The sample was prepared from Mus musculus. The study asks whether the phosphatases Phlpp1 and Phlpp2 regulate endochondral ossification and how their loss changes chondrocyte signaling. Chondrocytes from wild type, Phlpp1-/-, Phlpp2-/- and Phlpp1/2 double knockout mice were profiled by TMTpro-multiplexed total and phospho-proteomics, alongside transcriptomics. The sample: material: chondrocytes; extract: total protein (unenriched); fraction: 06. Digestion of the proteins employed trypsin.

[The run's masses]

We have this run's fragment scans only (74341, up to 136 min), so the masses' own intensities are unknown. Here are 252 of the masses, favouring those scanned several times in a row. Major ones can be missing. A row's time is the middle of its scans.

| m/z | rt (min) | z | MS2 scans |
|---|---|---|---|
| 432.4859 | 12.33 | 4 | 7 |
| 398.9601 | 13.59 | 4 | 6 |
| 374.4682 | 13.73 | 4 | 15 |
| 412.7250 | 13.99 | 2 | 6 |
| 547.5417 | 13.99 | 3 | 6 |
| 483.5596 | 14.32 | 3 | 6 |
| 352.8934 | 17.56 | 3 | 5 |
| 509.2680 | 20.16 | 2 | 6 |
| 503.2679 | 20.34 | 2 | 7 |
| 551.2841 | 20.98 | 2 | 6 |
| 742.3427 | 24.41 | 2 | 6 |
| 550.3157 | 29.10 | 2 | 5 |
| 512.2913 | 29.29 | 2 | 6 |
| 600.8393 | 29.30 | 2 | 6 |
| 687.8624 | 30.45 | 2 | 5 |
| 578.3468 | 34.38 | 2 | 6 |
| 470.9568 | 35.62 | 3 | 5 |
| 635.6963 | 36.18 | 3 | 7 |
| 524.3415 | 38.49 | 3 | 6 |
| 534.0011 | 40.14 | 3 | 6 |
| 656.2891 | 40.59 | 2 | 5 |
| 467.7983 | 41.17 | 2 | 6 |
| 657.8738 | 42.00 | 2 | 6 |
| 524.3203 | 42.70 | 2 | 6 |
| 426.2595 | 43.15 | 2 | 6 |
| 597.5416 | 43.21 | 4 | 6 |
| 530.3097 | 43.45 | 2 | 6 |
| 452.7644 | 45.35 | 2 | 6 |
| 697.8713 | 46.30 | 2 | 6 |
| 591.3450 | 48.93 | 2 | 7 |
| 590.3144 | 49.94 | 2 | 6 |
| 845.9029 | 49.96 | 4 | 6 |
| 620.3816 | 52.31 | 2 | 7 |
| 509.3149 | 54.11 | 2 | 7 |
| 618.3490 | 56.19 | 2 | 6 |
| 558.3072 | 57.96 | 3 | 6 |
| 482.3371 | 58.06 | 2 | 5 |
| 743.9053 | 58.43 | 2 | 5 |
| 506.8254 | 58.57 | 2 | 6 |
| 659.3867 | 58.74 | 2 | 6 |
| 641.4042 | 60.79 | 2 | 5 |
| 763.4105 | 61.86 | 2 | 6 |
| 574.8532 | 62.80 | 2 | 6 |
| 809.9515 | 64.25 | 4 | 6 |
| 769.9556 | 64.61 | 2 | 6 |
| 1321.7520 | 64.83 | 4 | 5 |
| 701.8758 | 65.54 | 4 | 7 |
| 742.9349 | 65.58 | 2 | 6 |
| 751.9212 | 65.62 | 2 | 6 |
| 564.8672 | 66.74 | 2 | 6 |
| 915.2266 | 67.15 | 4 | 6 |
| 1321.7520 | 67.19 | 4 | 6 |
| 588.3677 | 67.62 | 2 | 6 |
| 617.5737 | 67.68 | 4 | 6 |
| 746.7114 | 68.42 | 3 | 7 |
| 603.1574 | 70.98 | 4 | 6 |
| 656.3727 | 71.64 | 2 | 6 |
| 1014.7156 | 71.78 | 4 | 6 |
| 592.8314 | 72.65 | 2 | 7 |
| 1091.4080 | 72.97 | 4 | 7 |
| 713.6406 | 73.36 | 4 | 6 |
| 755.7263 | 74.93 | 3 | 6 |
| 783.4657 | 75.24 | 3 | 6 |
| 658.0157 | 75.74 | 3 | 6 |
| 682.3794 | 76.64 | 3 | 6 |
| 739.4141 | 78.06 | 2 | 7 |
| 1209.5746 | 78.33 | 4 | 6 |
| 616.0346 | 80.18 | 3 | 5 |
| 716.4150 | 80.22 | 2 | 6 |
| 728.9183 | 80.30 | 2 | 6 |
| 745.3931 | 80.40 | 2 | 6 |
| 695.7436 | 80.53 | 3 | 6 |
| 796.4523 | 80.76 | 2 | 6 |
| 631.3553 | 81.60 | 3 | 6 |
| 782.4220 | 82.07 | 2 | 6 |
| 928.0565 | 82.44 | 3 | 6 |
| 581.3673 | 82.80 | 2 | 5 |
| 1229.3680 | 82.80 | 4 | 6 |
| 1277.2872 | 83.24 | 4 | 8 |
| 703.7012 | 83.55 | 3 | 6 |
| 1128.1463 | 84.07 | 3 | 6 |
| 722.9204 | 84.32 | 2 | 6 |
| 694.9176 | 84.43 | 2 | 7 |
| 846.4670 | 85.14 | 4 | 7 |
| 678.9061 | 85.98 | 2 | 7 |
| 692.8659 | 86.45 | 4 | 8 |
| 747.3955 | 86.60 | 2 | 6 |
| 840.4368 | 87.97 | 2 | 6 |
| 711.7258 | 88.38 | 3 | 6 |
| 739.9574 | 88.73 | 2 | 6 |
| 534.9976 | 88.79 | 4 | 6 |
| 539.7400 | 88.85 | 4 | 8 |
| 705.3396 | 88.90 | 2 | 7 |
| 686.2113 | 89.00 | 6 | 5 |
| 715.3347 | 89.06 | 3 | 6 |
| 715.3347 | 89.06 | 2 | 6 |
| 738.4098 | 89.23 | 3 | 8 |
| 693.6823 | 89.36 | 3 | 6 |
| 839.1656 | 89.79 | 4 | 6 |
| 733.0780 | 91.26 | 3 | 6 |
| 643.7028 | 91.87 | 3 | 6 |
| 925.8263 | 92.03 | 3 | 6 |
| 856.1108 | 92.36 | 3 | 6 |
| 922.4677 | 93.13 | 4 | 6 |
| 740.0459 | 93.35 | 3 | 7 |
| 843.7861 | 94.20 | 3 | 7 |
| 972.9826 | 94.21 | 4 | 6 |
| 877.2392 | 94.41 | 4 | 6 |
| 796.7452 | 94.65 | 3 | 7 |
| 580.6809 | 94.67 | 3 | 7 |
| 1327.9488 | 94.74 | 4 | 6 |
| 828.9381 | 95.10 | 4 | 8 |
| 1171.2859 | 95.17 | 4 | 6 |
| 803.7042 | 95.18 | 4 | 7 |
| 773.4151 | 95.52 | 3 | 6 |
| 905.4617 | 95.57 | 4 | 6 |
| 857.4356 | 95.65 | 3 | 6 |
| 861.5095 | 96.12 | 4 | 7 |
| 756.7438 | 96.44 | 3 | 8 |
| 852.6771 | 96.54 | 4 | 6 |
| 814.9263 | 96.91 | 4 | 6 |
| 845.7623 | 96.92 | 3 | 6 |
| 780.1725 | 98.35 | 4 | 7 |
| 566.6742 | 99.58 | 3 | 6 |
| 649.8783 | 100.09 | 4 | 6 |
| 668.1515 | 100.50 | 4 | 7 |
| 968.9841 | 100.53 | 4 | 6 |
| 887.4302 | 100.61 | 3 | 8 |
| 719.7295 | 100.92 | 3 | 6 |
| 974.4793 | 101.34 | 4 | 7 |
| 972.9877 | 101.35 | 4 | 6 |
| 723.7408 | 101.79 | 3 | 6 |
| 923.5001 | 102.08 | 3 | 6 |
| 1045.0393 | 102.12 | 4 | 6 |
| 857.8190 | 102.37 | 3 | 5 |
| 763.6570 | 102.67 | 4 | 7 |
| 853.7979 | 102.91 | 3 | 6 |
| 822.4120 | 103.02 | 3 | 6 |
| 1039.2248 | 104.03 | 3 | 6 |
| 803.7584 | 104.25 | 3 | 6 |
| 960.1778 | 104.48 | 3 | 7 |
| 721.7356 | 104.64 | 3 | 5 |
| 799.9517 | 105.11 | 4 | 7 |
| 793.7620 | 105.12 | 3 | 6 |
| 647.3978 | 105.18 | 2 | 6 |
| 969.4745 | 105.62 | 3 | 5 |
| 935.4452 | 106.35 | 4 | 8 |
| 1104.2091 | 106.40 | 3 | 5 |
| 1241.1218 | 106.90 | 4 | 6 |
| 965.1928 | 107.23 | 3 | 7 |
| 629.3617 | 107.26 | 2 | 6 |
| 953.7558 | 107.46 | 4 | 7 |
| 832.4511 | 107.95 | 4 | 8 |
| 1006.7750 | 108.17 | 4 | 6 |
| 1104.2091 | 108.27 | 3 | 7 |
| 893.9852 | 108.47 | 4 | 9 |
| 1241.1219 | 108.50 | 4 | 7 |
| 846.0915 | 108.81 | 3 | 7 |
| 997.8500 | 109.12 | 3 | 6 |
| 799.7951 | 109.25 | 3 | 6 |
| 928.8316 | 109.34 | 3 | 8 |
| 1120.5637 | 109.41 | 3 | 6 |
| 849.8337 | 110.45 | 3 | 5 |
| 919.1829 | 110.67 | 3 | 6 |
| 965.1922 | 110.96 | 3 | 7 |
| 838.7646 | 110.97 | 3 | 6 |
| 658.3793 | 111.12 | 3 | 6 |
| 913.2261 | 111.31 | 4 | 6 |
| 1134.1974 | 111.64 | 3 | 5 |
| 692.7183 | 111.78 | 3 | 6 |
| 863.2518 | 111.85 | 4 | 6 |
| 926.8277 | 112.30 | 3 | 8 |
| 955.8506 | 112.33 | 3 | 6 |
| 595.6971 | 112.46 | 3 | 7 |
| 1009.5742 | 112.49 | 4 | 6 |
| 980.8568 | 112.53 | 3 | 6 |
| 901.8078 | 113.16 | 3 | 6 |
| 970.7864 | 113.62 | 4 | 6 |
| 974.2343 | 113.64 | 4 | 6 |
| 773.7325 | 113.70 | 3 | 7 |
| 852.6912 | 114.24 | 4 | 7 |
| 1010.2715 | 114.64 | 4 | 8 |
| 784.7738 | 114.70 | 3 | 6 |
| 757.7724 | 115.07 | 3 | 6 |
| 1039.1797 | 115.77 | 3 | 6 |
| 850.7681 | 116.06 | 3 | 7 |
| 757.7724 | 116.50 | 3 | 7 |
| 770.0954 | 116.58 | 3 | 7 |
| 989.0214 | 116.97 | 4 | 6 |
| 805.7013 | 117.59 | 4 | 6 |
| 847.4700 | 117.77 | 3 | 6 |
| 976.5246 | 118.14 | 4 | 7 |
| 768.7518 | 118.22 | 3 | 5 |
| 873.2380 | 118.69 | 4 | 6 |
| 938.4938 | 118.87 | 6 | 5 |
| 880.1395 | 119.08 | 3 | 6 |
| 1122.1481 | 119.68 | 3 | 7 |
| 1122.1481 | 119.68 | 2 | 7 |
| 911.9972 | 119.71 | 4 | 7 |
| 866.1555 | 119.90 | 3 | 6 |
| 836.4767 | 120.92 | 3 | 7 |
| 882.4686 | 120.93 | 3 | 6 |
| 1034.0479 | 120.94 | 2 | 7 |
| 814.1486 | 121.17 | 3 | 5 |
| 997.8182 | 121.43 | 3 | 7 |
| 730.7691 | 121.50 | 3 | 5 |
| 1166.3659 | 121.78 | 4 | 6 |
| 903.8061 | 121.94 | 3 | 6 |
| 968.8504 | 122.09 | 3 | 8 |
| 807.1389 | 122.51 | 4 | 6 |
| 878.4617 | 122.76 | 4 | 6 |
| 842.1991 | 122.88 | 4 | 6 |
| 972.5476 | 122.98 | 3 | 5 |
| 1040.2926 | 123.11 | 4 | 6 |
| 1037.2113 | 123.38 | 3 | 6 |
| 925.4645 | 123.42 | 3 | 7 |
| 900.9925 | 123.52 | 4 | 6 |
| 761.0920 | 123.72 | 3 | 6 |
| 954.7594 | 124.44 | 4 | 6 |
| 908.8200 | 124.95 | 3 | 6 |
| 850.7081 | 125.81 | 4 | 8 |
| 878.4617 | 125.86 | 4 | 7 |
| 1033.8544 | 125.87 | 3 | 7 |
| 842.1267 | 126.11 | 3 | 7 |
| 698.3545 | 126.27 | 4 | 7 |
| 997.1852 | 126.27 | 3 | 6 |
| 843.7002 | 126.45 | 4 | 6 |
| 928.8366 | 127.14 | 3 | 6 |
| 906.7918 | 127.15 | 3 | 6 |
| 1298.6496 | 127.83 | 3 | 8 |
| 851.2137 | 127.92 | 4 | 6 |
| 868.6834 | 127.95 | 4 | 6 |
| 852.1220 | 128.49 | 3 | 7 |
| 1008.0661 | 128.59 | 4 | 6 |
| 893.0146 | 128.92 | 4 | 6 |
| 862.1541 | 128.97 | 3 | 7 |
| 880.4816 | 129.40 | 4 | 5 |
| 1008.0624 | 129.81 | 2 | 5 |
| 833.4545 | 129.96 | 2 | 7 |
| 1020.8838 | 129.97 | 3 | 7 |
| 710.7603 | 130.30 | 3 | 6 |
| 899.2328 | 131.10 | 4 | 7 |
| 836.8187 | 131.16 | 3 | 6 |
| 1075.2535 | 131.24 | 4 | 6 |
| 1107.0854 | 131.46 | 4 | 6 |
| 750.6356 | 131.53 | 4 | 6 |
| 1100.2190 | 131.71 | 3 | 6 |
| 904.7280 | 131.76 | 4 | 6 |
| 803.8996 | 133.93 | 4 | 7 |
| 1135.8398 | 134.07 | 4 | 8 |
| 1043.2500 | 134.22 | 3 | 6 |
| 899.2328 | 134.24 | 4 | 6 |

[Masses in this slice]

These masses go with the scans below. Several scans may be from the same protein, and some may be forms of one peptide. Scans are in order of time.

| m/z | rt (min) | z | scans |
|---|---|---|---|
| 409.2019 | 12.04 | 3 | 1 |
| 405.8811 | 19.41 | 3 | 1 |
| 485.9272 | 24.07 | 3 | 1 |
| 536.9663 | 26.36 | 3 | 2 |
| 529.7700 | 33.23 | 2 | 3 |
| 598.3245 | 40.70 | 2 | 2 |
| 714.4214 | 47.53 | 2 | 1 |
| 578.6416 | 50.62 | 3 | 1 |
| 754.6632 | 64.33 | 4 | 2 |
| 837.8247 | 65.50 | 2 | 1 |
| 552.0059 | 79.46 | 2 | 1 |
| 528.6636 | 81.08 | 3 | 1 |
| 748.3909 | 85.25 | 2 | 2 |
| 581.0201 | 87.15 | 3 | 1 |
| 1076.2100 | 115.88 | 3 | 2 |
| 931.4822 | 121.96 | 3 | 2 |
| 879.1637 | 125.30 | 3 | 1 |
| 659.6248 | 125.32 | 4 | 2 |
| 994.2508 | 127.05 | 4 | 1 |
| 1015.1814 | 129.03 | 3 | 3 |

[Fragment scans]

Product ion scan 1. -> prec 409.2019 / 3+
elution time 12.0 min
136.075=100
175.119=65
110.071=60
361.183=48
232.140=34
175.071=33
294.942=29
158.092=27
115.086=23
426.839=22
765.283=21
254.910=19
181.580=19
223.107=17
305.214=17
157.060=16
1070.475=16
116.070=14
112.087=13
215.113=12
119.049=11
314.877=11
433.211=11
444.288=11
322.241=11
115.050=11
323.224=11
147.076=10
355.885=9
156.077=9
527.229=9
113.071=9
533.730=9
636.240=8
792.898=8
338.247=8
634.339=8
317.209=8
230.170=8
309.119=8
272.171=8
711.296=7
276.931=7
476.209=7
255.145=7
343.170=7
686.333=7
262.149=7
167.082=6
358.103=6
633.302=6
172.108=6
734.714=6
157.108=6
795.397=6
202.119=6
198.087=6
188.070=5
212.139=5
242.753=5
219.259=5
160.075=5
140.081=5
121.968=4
Annotated peaks: y1+ +R 175.119, y2+ +G 232.140, y3+ +E 361.183, y4+ +D 476.209, y5+ +C(cam) 636.240, y6+ +E 765.283, b4++ 433.211, y1-H2O+ 157.108, y1-NH3+ 158.092, y2-NH3+ 215.113, y3-H2O+ 343.170, immonium R-NH3 112.087, tag ion 305.214
Ranking:
1) (tmtpro)-REC(cam)DEGR 99%
Source protein: Cullin-1 (Cul1, Q9WTX6)

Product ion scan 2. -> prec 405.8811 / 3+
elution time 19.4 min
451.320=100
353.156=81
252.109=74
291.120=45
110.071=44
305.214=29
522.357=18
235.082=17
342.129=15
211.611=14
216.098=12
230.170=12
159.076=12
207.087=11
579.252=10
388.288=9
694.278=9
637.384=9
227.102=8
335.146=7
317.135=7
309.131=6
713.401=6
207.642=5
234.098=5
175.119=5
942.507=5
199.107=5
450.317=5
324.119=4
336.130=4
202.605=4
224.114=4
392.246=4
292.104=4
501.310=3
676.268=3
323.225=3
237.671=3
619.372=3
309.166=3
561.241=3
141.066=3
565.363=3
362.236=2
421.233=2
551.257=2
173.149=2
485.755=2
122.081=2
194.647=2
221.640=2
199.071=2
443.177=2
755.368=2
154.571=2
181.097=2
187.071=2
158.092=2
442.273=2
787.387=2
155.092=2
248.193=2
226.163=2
Annotated peaks: y1+ +K(tmtpro) 451.320, y1++ 226.163, y2+ +A 522.357, y3+ +D 637.384, b2+ +HN 252.109, b3+ +T 353.156, b5+ +PE 579.252, b6+ +D 694.278, y3-H2O+ 619.372, b2-H2O+ 234.098, b2-NH3+ 235.082, b3-H2O+ 335.146, b3-NH3+ 336.130, b5-H2O+ 561.241, b6-H2O+ 676.268, a2+ 224.114, a5+ 551.257, internal-DA-CO 159.076, internal-TP-H2O 181.097, internal-DA 187.071, internal-TP 199.107, internal-NT 216.098, internal-PE 227.102, internal-PED-H2O 324.119, internal-PED 342.129, internal-TPED 443.177, immonium H 110.071, tag ion 305.214
Ranking:
1) HNTPEDAK(tmtpro) 98%
Source protein: Dolichyl-diphosphooligosaccharide--protein glycosyltransferase subunit STT3A (Stt3a, P46978)

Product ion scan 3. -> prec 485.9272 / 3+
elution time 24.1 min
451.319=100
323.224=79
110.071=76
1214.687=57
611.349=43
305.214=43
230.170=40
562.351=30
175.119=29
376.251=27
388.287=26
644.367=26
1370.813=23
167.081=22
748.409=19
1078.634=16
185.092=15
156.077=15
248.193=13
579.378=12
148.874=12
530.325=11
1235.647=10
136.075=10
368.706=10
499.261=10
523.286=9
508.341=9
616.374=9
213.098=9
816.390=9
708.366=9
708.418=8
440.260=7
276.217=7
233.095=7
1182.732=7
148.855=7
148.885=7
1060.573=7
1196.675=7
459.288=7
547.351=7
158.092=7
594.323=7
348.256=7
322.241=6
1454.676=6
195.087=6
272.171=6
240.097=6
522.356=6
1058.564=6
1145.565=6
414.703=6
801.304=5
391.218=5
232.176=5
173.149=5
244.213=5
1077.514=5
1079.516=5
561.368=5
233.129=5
Annotated peaks: y1+ +K(tmtpro) 451.319, y2+ +C(cam) 611.349, y3+ +H 748.409, b1+ +(tmtpro)-A 376.251, b2+ +M(ox) 523.286, b3+ +A 594.323, b4+ +N 708.366, b2-CH4SO+ 459.288, b3-CH4SO+ 530.325, b4-CH4SO+ 644.367, b5-NH3++ 414.703, a1+ 348.256, immonium H 110.071, tag ion 305.214
Ranking:
1) (tmtpro)-AM(ox)ANHC(cam)K(tmtpro) 99%
Source protein: Zinc finger protein 638 (Znf638, Q61464)

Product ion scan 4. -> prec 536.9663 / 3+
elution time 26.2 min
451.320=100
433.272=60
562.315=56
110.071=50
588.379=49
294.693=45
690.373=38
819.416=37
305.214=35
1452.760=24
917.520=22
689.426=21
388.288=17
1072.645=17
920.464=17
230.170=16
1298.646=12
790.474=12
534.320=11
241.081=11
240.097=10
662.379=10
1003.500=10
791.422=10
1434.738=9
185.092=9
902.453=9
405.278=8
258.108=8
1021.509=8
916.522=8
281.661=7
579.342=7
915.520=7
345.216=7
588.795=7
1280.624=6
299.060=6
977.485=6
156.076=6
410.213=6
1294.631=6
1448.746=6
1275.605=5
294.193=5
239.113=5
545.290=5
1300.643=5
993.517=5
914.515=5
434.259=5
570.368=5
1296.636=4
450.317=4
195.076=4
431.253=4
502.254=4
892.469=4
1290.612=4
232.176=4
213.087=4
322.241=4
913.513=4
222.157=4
Annotated peaks: y1+ +K(tmtpro) 451.320, y2+ +H 588.379, y2++ 294.693, y3+ +T 689.426, y3++ 345.216, y4+ +T 790.474, b1+ +(tmtpro)-Q 433.272, b2+ +E 562.315, b3+ +Q 690.373, b4+ +E 819.416, b5+ +T 920.464, b6+ +T 1021.509, y2-H2O+ 570.368, b2-NH3+ 545.290, b5-H2O+ 902.453, b6-H2O+ 1003.500, a1+ 405.278, a2+ 534.320, a3+ 662.379, a4+ 791.422, a5+ 892.469, a6+ 993.517, internal-TH 239.113, internal-EQ-H2O 240.097, internal-EQ 258.108, immonium H 110.071, tag ion 305.214
Ranking:
1) (tmtpro)-QEQETTHK(tmtpro) 99%
Source protein: Cullin-1 (Cul1, Q9WTX6)

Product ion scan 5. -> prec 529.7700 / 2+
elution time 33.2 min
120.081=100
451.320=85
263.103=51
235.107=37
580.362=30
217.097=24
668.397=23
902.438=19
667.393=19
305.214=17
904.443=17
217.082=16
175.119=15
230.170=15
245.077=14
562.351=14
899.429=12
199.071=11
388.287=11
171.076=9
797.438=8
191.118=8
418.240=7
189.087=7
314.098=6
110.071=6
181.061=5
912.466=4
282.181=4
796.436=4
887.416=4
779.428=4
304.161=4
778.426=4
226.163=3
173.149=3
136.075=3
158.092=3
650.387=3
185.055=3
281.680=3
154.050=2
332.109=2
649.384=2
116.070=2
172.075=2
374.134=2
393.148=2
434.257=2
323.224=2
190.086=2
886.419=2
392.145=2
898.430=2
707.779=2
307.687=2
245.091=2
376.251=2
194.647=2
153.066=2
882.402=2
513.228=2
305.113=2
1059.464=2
Annotated peaks: none
Ranking: unassigned

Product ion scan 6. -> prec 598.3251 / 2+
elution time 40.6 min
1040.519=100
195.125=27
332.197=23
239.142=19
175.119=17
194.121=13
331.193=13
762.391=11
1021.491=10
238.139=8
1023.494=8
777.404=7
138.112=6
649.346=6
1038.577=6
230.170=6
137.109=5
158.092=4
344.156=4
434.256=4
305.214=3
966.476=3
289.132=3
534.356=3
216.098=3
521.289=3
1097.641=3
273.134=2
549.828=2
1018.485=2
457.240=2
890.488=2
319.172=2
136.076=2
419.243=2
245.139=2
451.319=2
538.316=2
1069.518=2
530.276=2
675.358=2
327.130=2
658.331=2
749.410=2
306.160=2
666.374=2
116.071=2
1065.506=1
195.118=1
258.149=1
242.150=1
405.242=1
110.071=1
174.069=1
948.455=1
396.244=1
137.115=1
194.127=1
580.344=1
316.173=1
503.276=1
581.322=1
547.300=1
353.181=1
Annotated peaks: y1+ +R 175.119, y2+ +M 306.160, y3+ +L 419.243, y4+ +Q 547.300, y5+ +Q 675.358, y6+ +S 762.391, b1+ +(tmtpro)-E 434.256, b2+ +S 521.289, b3+ +Q 649.346, b4+ +Q 777.404, b5+ +L 890.488, y1-NH3+ 158.092, y2-NH3+ 289.132, y4-NH3+ 530.276, y5-NH3+ 658.331, b2-H2O+ 503.276, a4+ 749.410, tag ion 305.214
Ranking:
1) (tmtpro)-ESQQLMR 99%
Source protein: Early endosome antigen 1 (Eea1, Q8BL66)

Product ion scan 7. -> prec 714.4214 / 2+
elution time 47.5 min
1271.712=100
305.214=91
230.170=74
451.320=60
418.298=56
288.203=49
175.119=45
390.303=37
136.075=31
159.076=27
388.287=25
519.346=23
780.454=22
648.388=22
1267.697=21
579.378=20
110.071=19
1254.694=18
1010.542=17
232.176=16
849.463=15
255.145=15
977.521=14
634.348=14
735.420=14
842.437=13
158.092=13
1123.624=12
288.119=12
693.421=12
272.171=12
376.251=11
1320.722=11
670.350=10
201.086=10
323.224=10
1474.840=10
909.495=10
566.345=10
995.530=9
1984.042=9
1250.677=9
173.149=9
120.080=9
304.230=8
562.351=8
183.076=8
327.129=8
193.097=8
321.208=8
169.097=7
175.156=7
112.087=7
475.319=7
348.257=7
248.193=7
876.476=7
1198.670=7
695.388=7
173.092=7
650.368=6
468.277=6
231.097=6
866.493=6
Annotated peaks: y1+ +K(tmtpro) 451.320, y2+ +Q 579.378, y3+ +N 693.421, y4+ +S 780.454, y5+ +E 909.495, y6+ +T 1010.542, b1+ +(tmtpro)-L 418.298, b2+ +T 519.346, b3+ +E 648.388, b4+ +S 735.420, b5+ +N 849.463, b6+ +Q 977.521, y2-NH3+ 562.351, a1+ 390.303, tag ion 305.214
Ranking:
1) (tmtpro)-LTESNQK(tmtpro) 99%
Source protein: Serine/threonine-protein kinase N1 (Pkn1, P70268)

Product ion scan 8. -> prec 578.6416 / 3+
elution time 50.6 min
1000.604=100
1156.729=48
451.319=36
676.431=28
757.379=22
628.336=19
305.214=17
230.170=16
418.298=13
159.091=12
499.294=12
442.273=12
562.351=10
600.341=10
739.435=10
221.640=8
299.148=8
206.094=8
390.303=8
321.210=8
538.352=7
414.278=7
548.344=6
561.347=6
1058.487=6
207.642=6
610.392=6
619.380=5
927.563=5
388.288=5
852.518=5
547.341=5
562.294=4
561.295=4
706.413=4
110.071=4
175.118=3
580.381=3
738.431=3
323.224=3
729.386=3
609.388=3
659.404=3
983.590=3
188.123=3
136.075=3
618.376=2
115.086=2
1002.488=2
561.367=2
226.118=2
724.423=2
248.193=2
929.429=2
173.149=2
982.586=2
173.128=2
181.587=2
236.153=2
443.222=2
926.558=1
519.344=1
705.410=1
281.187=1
Annotated peaks: y1+ +K(tmtpro) 451.319, y3+ +PQ 676.431, b1+ +(tmtpro)-H 442.273, b1++ 221.640, b2+ +G 499.294, b3+ +E 628.336, b4+ +E 757.379, b6+ +WD 1058.487, y2-H2O+ 561.367, y2-NH3+ 562.351, y3-NH3+ 659.404, a1+ 414.278, a3+ 600.341, a4+ 729.386, immonium H 110.071, immonium W 159.091, tag ion 305.214
Ranking:
1) (tmtpro)-HGEEWDPQK(tmtpro) 99%
Source protein: Sperm-associated antigen 7 (Spag7, Q7TNE3)

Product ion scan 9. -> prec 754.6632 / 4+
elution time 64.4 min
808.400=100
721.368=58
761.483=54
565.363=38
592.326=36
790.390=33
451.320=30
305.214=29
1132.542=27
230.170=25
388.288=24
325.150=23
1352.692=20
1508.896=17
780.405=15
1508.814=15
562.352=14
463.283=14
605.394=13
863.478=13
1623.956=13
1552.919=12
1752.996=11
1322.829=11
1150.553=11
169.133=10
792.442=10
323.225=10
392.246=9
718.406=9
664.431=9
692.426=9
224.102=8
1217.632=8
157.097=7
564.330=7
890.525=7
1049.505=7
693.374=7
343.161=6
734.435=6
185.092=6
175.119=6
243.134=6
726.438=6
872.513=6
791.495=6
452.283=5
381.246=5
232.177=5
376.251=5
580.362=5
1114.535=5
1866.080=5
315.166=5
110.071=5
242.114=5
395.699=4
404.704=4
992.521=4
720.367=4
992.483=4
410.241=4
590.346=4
Annotated peaks: y1+ +K(tmtpro) 451.320, y2+ +N 565.363, y3+ +V 664.431, y4+ +P 761.483, y4++ 381.246, y5+ +E 890.525, y6+ +K(tmtpro) 1322.829, y7++ +E 726.438, y8+ +T 1552.919, y9+ +A 1623.956, y10+ +E 1752.996, y11+ +L 1866.080, b1+ +(tmtpro)-S 392.246, b2+ +A 463.283, b3+ +E 592.326, b4+ +E 721.368, b5+ +S 808.400, b7+ +PS 992.483, b8+ +G 1049.505, b9+ +T 1150.553, y5-H2O+ 872.513, b5-H2O+ 790.390, b9-H2O+ 1132.542, b18-NH3++ 1217.632, a3+ 564.330, a4+ 693.374, a5+ 780.405, internal-SP-CO 157.097, internal-SP 185.092, internal-PSG-H2O 224.102, internal-PSG 242.114, internal-LE 243.134, internal-PSGT 343.161, internal-EK(tmtpro) 562.352, internal-ATEK(tmtpro) 734.435, internal-TEK(tmtpro)E 792.442, tag ion 305.214
Ranking:
1) (tmtpro)-SAEESPSGTLEATEK(tmtpro)EPVNK(tmtpro) 99%
Source protein: Zinc finger protein 638 (Znf638, Q61464)

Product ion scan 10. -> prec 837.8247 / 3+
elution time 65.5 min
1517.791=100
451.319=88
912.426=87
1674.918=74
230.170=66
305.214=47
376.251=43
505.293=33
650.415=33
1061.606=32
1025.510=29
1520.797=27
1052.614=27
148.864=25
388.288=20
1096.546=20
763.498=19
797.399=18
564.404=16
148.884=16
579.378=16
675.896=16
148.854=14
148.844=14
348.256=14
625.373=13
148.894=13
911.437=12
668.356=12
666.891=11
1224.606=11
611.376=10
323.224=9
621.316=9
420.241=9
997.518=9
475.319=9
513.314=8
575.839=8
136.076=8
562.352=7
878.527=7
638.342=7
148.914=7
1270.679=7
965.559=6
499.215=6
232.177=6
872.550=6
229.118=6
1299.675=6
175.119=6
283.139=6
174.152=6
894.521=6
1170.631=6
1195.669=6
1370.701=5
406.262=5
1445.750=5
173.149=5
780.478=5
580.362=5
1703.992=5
Annotated peaks: y1+ +K(tmtpro) 451.319, y2+ +I 564.404, y4+ +SE 780.478, y5+ +N 894.521, y6+ +A 965.559, b1+ +(tmtpro)-D 420.241, b3+ +SN 621.316, b5++ +K(tmtpro)P 575.839, b6++ +V 625.373, b7++ +T 675.896, b7-H2O++ 666.891, tag ion 305.214
Ranking:
1) (tmtpro)-DSNK(tmtpro)PVTVPANSEIK(tmtpro) 99%
Source protein: Zinc finger protein 638 (Znf638, Q61464)

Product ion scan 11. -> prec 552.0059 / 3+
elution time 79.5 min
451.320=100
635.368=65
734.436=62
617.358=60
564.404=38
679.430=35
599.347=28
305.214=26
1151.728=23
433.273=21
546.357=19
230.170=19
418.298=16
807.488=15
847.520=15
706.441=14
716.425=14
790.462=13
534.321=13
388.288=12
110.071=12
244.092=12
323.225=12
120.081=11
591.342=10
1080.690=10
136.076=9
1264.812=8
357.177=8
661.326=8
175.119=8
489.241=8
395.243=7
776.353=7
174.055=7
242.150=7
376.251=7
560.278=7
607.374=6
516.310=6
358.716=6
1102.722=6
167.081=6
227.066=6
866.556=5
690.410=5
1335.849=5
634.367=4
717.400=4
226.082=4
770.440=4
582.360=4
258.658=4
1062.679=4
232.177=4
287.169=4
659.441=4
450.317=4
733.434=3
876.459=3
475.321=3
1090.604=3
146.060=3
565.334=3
Annotated peaks: y1+ +K(tmtpro) 451.320, y2+ +L 564.404, y3+ +D 679.430, y4+ +Q 807.488, b1+ +(tmtpro)-Q 433.273, b2+ +T 534.321, b3+ +T 635.368, b4+ +V 734.436, b5+ +I 847.520, b7+ +QD 1090.604, y4-NH3+ 790.462, y4-H2O++ 395.243, b2-H2O+ 516.310, b3-H2O+ 617.358, b4-H2O+ 716.425, a3+ 607.374, a4+ 706.441, internal-IQ 242.150, internal-QD 244.092, internal-IQD 357.177, tag ion 305.214
Ranking:
1) (tmtpro)-QTTVIQDLK(tmtpro) 99%
Source protein: Early endosome antigen 1 (Eea1, Q8BL66)

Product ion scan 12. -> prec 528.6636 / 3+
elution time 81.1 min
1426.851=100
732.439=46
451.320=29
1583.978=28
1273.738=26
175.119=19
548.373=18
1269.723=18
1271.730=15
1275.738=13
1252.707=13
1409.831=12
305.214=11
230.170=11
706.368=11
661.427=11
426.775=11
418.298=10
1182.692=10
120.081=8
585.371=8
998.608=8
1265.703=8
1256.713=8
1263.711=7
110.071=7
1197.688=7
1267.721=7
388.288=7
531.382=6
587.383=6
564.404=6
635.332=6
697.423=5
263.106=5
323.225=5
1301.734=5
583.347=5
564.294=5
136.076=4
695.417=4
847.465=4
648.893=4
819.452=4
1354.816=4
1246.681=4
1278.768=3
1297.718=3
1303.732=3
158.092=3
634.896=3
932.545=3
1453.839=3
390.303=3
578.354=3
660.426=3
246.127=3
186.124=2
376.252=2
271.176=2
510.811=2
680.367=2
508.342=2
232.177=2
Annotated peaks: y1+ +R 175.119, y5+ 585.371, y6+ +F 732.439, y7+ +D 847.465, b2++ +(tmtpro)-K(tmtpro)D 426.775, b6++ 648.893, y1-NH3+ 158.092, y2-NH3+ 271.176, b5-H2O++ 583.347, b6-H2O+ 1278.768, parent+ 1583.978, immonium F 120.081, tag ion 305.214
Ranking:
1) (tmtpro)-K(tmtpro)DFPSILR 99%
Source protein: Myeloid differentiation primary response protein MyD88 (Myd88, P22366)

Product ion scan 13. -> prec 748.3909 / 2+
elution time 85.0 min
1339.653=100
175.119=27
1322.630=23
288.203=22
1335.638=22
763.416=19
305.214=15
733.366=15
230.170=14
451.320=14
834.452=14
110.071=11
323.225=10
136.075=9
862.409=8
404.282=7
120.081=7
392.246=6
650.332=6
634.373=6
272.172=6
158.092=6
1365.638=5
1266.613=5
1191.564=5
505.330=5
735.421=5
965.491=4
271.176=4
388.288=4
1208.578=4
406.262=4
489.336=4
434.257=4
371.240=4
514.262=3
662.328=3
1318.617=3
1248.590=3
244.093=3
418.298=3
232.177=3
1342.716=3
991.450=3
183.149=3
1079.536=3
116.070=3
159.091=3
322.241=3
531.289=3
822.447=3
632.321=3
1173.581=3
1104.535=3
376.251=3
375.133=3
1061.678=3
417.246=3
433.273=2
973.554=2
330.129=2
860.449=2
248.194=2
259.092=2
Annotated peaks: y1+ +R 175.119, y2+ +I 288.203, y3+ +E 417.246, y4+ +N 531.289, y5+ +M 662.328, y6+ +A 733.366, y7+ +E 862.409, y8+ +E 991.450, y9+ +I 1104.535, b1+ +(tmtpro)-S 392.246, b2+ +I 505.330, b3+ +E 634.373, b4+ +E 763.416, b5+ +A 834.452, b6+ +M 965.491, b7+ +N 1079.536, b8+ +E 1208.578, y1-NH3+ 158.092, y2-NH3+ 271.176, y4-NH3+ 514.262, a4+ 735.421, internal-EEA 330.129, internal-MNE 375.133, tag ion 305.214
Ranking:
1) (tmtpro)-SIEEAMNEIR 99%
Source protein: Sperm-associated antigen 7 (Spag7, Q7TNE3)

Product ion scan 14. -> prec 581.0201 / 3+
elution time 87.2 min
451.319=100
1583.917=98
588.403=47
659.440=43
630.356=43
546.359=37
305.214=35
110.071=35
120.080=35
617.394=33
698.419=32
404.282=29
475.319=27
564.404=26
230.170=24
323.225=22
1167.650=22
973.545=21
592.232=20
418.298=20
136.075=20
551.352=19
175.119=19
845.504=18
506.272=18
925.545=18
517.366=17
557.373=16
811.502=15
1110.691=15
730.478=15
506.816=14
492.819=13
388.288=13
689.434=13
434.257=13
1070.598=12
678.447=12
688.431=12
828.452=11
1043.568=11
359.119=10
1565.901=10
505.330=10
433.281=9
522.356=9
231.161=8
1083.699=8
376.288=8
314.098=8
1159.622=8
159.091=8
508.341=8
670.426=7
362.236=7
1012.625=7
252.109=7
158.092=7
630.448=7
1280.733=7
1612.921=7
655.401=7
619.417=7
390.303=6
Annotated peaks: y1+ +R 175.119, y6+ 630.356, y9+ +PFV 973.545, y10+ +P 1070.598, y11+ +P 1167.650, y12+ +L 1280.733, b1++ +(tmtpro)-R 231.161, b5++ 433.281, b6+ +F 1012.625, b6++ 506.816, b9++ +VPT 655.401, y1-NH3+ 158.092, b2-NH3+ 557.373, immonium F 120.080, tag ion 305.214
Ranking:
1) (tmtpro)-RLPPPFVPTLSGR 99%
Source protein: Serine/threonine-protein kinase N1 (Pkn1, P70268)

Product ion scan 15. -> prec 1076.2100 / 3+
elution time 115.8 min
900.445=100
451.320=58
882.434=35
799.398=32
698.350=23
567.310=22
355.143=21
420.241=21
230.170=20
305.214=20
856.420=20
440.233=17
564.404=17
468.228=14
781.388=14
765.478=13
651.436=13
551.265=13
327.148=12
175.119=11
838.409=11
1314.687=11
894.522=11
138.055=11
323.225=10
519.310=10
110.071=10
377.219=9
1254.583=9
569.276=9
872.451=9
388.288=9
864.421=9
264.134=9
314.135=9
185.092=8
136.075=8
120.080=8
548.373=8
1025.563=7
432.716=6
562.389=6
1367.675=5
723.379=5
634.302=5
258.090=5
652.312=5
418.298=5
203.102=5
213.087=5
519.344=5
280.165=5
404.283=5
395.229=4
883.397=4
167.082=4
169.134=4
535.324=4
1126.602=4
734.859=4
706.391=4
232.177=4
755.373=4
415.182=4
Annotated peaks: y1+ +K(tmtpro) 451.320, y2+ +L 564.404, y3+ +S 651.436, y4+ +N 765.478, y5+ +E 894.522, y6+ +M 1025.563, y7+ +T 1126.602, y9+ +ST 1314.687, b1+ +(tmtpro)-D 420.241, b2+ +F 567.310, b3+ +M 698.350, b4+ +T 799.398, b5+ +T 900.445, b8+ +PPC(cam) 1254.583, b9+ +I 1367.675, b4-H2O+ 781.388, b5-H2O+ 882.434, a5+ 872.451, internal-TT-H2O 185.092, internal-TT 203.102, internal-PC(cam) 258.090, internal-PPC(cam) 355.143, internal-PPC(cam)I 468.228, internal-PPC(cam)IT 569.276, immonium F 120.080, tag ion 305.214
Ranking:
1) (tmtpro)-DFMTTPPC(cam)ITTETISTTMENSLK(tmtpro) 99%
Source protein: Band 4.1-like protein 1 (Epb41l1, Q9Z2H5)

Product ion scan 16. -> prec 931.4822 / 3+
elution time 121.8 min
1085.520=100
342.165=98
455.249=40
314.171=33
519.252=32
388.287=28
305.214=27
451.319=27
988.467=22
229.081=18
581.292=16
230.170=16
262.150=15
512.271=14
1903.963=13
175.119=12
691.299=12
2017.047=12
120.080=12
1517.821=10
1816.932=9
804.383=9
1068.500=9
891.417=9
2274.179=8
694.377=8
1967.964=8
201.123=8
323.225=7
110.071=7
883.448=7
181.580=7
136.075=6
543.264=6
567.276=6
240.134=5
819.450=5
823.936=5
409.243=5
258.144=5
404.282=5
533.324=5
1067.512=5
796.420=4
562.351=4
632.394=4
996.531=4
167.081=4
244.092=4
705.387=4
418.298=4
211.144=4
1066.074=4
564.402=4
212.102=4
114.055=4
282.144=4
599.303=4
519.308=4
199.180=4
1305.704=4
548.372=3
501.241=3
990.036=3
Annotated peaks: y1+ +R 175.119, y2+ +S 262.150, y4+ +QE 519.252, y6+ +GD 691.299, y7+ +L 804.383, y8+ +S 891.417, y9+ +P 988.467, y10+ +P 1085.520, y10++ 543.264, y11+ +K(tmtpro) 1517.821, y12++ +E 823.936, y15+ +SSM(ox) 1967.964, b1+ +(ac)-A 114.055, b2+ +D 229.081, b3+ +L 342.165, b4+ +L 455.249, b5+ +G 512.271, b6+ +S 599.303, b19+ 2274.179, y4-H2O+ 501.241, y10-H2O+ 1067.512, y10-NH3+ 1068.500, y14-CH4SO+ 1816.932, y15-CH4SO+ 1903.963, y16-CH4SO+ 2017.047, b6-H2O+ 581.292, b7-H2O+ 694.377, a3+ 314.171, internal-SI 201.123, internal-LGS-H2O 240.134, internal-DQ 244.092, internal-LGS 258.144, internal-PPS 282.144, internal-EK(tmtpro) 562.351, internal-PPSLGD 567.276, internal-SM(ox)EK(tmtpro) 796.420, tag ion 305.214
Ranking:
1) (ac)-ADLLGSILSSM(ox)EK(tmtpro)PPSLGDQESR 99%
Source protein: Sperm-associated antigen 7 (Spag7, Q7TNE3)

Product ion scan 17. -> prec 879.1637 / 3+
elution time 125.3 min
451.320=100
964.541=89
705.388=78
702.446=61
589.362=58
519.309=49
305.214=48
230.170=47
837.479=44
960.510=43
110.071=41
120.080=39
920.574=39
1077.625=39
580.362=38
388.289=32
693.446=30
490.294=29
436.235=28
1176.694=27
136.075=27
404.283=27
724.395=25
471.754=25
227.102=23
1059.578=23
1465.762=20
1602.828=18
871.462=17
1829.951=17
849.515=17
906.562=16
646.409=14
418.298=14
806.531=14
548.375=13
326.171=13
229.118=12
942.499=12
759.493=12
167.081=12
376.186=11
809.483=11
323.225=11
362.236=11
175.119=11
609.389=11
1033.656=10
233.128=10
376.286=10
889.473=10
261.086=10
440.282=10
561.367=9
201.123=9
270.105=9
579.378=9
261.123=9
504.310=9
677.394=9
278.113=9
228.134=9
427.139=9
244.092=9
Annotated peaks: y1+ +K(tmtpro) 451.320, y2+ +E 580.362, y3+ +L 693.446, y4+ +L 806.531, y5+ +N 920.574, y6+ +L 1033.656, b1+ +(tmtpro)-G 362.236, b2+ +Q 490.294, b3+ +V 589.362, b4+ +L 702.446, b5+ +F 849.515, b6+ +D 964.541, b7+ +L 1077.625, b8+ +V 1176.694, b10+ +C(cam)E 1465.762, b11+ +H 1602.828, b13+ +LN 1829.951, a3+ 561.367, internal-DL-CO 201.123, internal-QV 228.134, internal-DL 229.118, internal-LFD 376.186, internal-C(cam)EH 427.139, immonium H 110.071, immonium F 120.080, tag ion 305.214
Ranking:
1) (tmtpro)-GQVLFDLVC(cam)EHLNLLEK(tmtpro) 99%
Source protein: Band 4.1-like protein 1 (Epb41l1, Q9Z2H5)

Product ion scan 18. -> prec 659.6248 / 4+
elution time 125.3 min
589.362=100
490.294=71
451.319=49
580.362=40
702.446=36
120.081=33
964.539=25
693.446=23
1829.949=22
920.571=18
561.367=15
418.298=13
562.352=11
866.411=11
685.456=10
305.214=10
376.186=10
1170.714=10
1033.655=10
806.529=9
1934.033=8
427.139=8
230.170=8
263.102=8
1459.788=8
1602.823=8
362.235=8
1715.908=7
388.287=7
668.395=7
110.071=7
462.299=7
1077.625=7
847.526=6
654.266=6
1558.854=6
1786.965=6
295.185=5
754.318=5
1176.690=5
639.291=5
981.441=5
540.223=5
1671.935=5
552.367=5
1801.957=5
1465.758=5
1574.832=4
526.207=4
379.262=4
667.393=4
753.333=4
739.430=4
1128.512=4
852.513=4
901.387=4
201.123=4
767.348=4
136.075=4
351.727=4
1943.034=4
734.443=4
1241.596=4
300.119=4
The same neutral mass as scan 17, in a different charge state and at about the same time. Recurring here: scan 17's b11+, b13+, y1+, y2+, y3+, y4+, y5+ and y6+.
Annotated peaks: y1+ +K(tmtpro) 451.319, y2+ +E 580.362, y3+ +L 693.446, y4+ +L 806.529, y5+ +N 920.571, y6+ +L 1033.655, y7+ +H 1170.714, y9+ +C(cam)E 1459.788, y10+ +V 1558.854, y11+ +L 1671.935, y12+ +D 1786.965, y13+ +F 1934.033, b1+ +(tmtpro)-G 362.235, b2+ +Q 490.294, b3+ +V 589.362, b4+ +L 702.446, b6+ +FD 964.539, b7+ +L 1077.625, b8+ +V 1176.690, b10+ +C(cam)E 1465.758, b11+ +H 1602.823, b12+ +L 1715.908, b13+ +N 1829.949, b14+ +L 1943.034, y2-H2O+ 562.352, a2+ 462.299, a3+ 561.367, a11+ 1574.832, a13+ 1801.957, internal-FD 263.102, internal-LFD 376.186, internal-C(cam)EH 427.139, internal-VC(cam)EH 526.207, internal-C(cam)EHL 540.223, immonium H 110.071, immonium F 120.081, tag ion 305.214
Ranking:
1) (tmtpro)-GQVLFDLVC(cam)EHLNLLEK(tmtpro) 99%
Source protein: Band 4.1-like protein 1 (Epb41l1, Q9Z2H5)

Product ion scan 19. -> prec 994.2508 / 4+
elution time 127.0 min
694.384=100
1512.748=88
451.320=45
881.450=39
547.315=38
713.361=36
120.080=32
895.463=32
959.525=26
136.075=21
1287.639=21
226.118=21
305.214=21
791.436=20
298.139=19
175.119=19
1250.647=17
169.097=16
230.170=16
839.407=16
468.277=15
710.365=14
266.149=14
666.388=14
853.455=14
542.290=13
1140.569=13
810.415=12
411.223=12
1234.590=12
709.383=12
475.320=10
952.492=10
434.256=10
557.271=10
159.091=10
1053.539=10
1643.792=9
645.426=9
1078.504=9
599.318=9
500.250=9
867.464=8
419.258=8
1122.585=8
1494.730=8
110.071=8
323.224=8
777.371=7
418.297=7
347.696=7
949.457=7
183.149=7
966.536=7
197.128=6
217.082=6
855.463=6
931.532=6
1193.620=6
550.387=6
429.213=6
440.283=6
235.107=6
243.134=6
Annotated peaks: y1+ +R 175.119, y5+ 710.365, y6+ +E 839.407, y7+ +I 952.492, y8+ +T 1053.539, y9+ +S 1140.569, y10+ +F 1287.639, y12+ +PQ 1512.748, y13+ +M 1643.792, b1+ +(tmtpro)-N 419.258, b2+ +Q 547.315, b3+ +F 694.384, b4+ +P 791.436, b6+ +PA 959.525, b7+ +Y 1122.585, b8+ +A 1193.620, b9+ +G 1250.647, y12-H2O+ 1494.730, a3+ 666.388, a6+ 931.532, internal-PA 169.097, internal-SE 217.082, internal-QP 226.118, internal-AY 235.107, internal-EL 243.134, internal-PPA 266.149, internal-PAE 298.139, internal-PAEL 411.223, internal-PPAY 429.213, internal-PPAYA 500.250, internal-PPAYAG 557.271, immonium F 120.080, immonium Y 136.075, tag ion 305.214
Ranking:
1) (tmtpro)-NQFPPAYAGISEVNQPAELMPQFSTIEYMIQR 99%
Source protein: Protein transport protein Sec23B (Sec23b, Q9D662)

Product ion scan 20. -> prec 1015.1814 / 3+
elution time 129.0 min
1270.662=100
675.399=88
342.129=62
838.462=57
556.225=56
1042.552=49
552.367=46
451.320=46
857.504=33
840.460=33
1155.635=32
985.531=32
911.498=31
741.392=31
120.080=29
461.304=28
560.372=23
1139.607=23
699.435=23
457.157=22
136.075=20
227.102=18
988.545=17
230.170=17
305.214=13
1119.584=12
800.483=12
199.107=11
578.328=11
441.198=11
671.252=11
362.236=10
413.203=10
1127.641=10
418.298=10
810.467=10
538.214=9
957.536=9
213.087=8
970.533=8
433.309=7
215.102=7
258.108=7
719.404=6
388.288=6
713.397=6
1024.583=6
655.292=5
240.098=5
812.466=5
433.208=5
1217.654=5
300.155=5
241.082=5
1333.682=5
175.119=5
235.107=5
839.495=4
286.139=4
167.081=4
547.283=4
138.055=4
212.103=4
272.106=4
Annotated peaks: y1+ +K(tmtpro) 451.320, y2+ +T 552.367, y3+ +F 699.435, y4+ +T 800.483, y5+ +G 857.504, y6+ +M 988.545, y7+ +M 1119.584, y9+ +DV 1333.682, b1+ +(tmtpro)-G 362.236, b2+ +V 461.304, b3+ +V 560.372, b4+ +D 675.399, b5+ +Y 838.462, b6+ +F 985.531, b7+ +G 1042.552, b8+ +L 1155.635, b9+ +D 1270.662, y5-H2O+ 839.495, y6-H2O+ 970.533, a2+ 433.309, a5+ 810.467, a6+ 957.536, a8+ 1127.641, internal-PE-CO 199.107, internal-DP 213.087, internal-VD 215.102, internal-PE 227.102, internal-GLD 286.139, internal-DPE 342.129, internal-FGLD 433.208, internal-PEDV 441.198, internal-DPED 457.157, internal-PEDVD 556.225, internal-PEDVDV 655.292, immonium F 120.080, immonium Y 136.075, tag ion 305.214
Ranking:
1) (tmtpro)-GVVDYFGLDPEDVDVMMGTFTK(tmtpro) 99%
Source protein: Serine palmitoyltransferase 2 (Sptlc2, P97363)

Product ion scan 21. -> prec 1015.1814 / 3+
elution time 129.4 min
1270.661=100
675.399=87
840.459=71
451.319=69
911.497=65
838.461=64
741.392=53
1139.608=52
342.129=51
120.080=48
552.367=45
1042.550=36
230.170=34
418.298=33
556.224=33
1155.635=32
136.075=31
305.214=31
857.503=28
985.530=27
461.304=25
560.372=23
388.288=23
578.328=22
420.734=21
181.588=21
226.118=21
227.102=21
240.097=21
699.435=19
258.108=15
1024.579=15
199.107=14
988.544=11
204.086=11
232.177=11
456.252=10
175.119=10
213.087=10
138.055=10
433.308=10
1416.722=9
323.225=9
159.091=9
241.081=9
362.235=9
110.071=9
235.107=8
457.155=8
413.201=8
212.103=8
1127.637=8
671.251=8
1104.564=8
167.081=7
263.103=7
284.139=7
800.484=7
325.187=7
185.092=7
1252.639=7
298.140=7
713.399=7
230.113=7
Same precursor as scan 20 and at about the same time. Shared peaks include scan 20's b8+, b9+, y1+, y2+, y3+, y4+, y5+ and y6+.
Annotated peaks: y1+ +K(tmtpro) 451.319, y2+ +T 552.367, y3+ +F 699.435, y4+ +T 800.484, y5+ +G 857.503, y6+ +M 988.544, b1+ +(tmtpro)-G 362.235, b2+ +V 461.304, b3+ +V 560.372, b4+ +D 675.399, b5+ +Y 838.461, b6+ +F 985.530, b7+ +G 1042.550, b8+ +L 1155.635, b9+ +D 1270.661, a2+ 433.308, a8+ 1127.637, internal-DP-CO 185.092, internal-PE-CO 199.107, internal-DP 213.087, internal-PE 227.102, internal-DPE 342.129, internal-DPED 457.155, internal-PEDVD 556.224, immonium F 120.080, immonium Y 136.075, tag ion 305.214
Ranking:
1) (tmtpro)-GVVDYFGLDPEDVDVMMGTFTK(tmtpro) 99%
Source protein: Serine palmitoyltransferase 2 (Sptlc2, P97363)

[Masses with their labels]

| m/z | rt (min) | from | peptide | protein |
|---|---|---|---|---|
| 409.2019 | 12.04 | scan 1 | (tmtpro)-REC(cam)DEGR | Cul1 |
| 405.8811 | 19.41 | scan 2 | HNTPEDAK(tmtpro) | Stt3a |
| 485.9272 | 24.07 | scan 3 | (tmtpro)-AM(ox)ANHC(cam)K(tmtpro) | Znf638 |
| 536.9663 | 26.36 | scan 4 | (tmtpro)-QEQETTHK(tmtpro) | Cul1 |
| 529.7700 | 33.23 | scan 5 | unassigned | - |
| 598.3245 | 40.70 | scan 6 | (tmtpro)-ESQQLMR | Eea1 |
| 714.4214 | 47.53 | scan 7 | (tmtpro)-LTESNQK(tmtpro) | Pkn1 |
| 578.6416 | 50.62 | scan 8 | (tmtpro)-HGEEWDPQK(tmtpro) | Spag7 |
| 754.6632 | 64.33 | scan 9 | (tmtpro)-SAEESPSGTLEATEK(tmtpro)EPVNK(tmtpro) | Znf638 |
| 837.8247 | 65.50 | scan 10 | (tmtpro)-DSNK(tmtpro)PVTVPANSEIK(tmtpro) | Znf638 |
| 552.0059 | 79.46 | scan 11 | (tmtpro)-QTTVIQDLK(tmtpro) | Eea1 |
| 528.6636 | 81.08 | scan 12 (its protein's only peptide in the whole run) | (tmtpro)-K(tmtpro)DFPSILR | Myd88 (rests on one peptide) |
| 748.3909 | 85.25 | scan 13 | (tmtpro)-SIEEAMNEIR | Spag7 |
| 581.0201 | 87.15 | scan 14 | (tmtpro)-RLPPPFVPTLSGR | Pkn1 |
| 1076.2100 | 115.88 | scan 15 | (tmtpro)-DFMTTPPC(cam)ITTETISTTMENSLK(tmtpro) | Epb41l1 |
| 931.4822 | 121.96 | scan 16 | (ac)-ADLLGSILSSM(ox)EK(tmtpro)PPSLGDQESR | Spag7 |
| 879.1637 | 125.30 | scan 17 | (tmtpro)-GQVLFDLVC(cam)EHLNLLEK(tmtpro) | Epb41l1 |
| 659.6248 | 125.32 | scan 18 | (tmtpro)-GQVLFDLVC(cam)EHLNLLEK(tmtpro) | Epb41l1 |
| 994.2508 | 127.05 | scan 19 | (tmtpro)-NQFPPAYAGISEVNQPAELMPQFSTIEYMIQR | Sec23b |
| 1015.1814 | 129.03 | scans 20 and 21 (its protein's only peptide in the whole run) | (tmtpro)-GVVDYFGLDPEDVDVMMGTFTK(tmtpro) | Sptlc2 (rests on one peptide) |

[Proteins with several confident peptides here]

- Scans 1 and 4: 2 peptides of Cullin-1 (Cul1, Q9WTX6). These scans cover residues 147-153 and 694-701 of its 776 residues.
- Scans 3, 9 and 10: 3 peptides of Zinc finger protein 638 (Znf638, Q61464). These scans cover residues 852-866, 877-896 and 1924-1930 of its 1960 residues.
- Scans 6 and 11: 2 peptides of Early endosome antigen 1 (Eea1, Q8BL66). These scans cover residues 203-211 and 1191-1197 of its 1411 residues.
- Scans 7 and 14: 2 peptides of Serine/threonine-protein kinase N1 (Pkn1, P70268). These scans cover residues 260-266 and 890-902 of its 946 residues.
- Scans 8, 13 and 16: 3 peptides of Sperm-associated antigen 7 (Spag7, Q7TNE3). These scans cover residues 2-24, 123-131 and 202-211 of its 227 residues.
- Scans 15, 17 and 18: 2 peptides of Band 4.1-like protein 1 (Epb41l1, Q9Z2H5). These scans cover residues 119-135 and 737-759 of its 879 residues.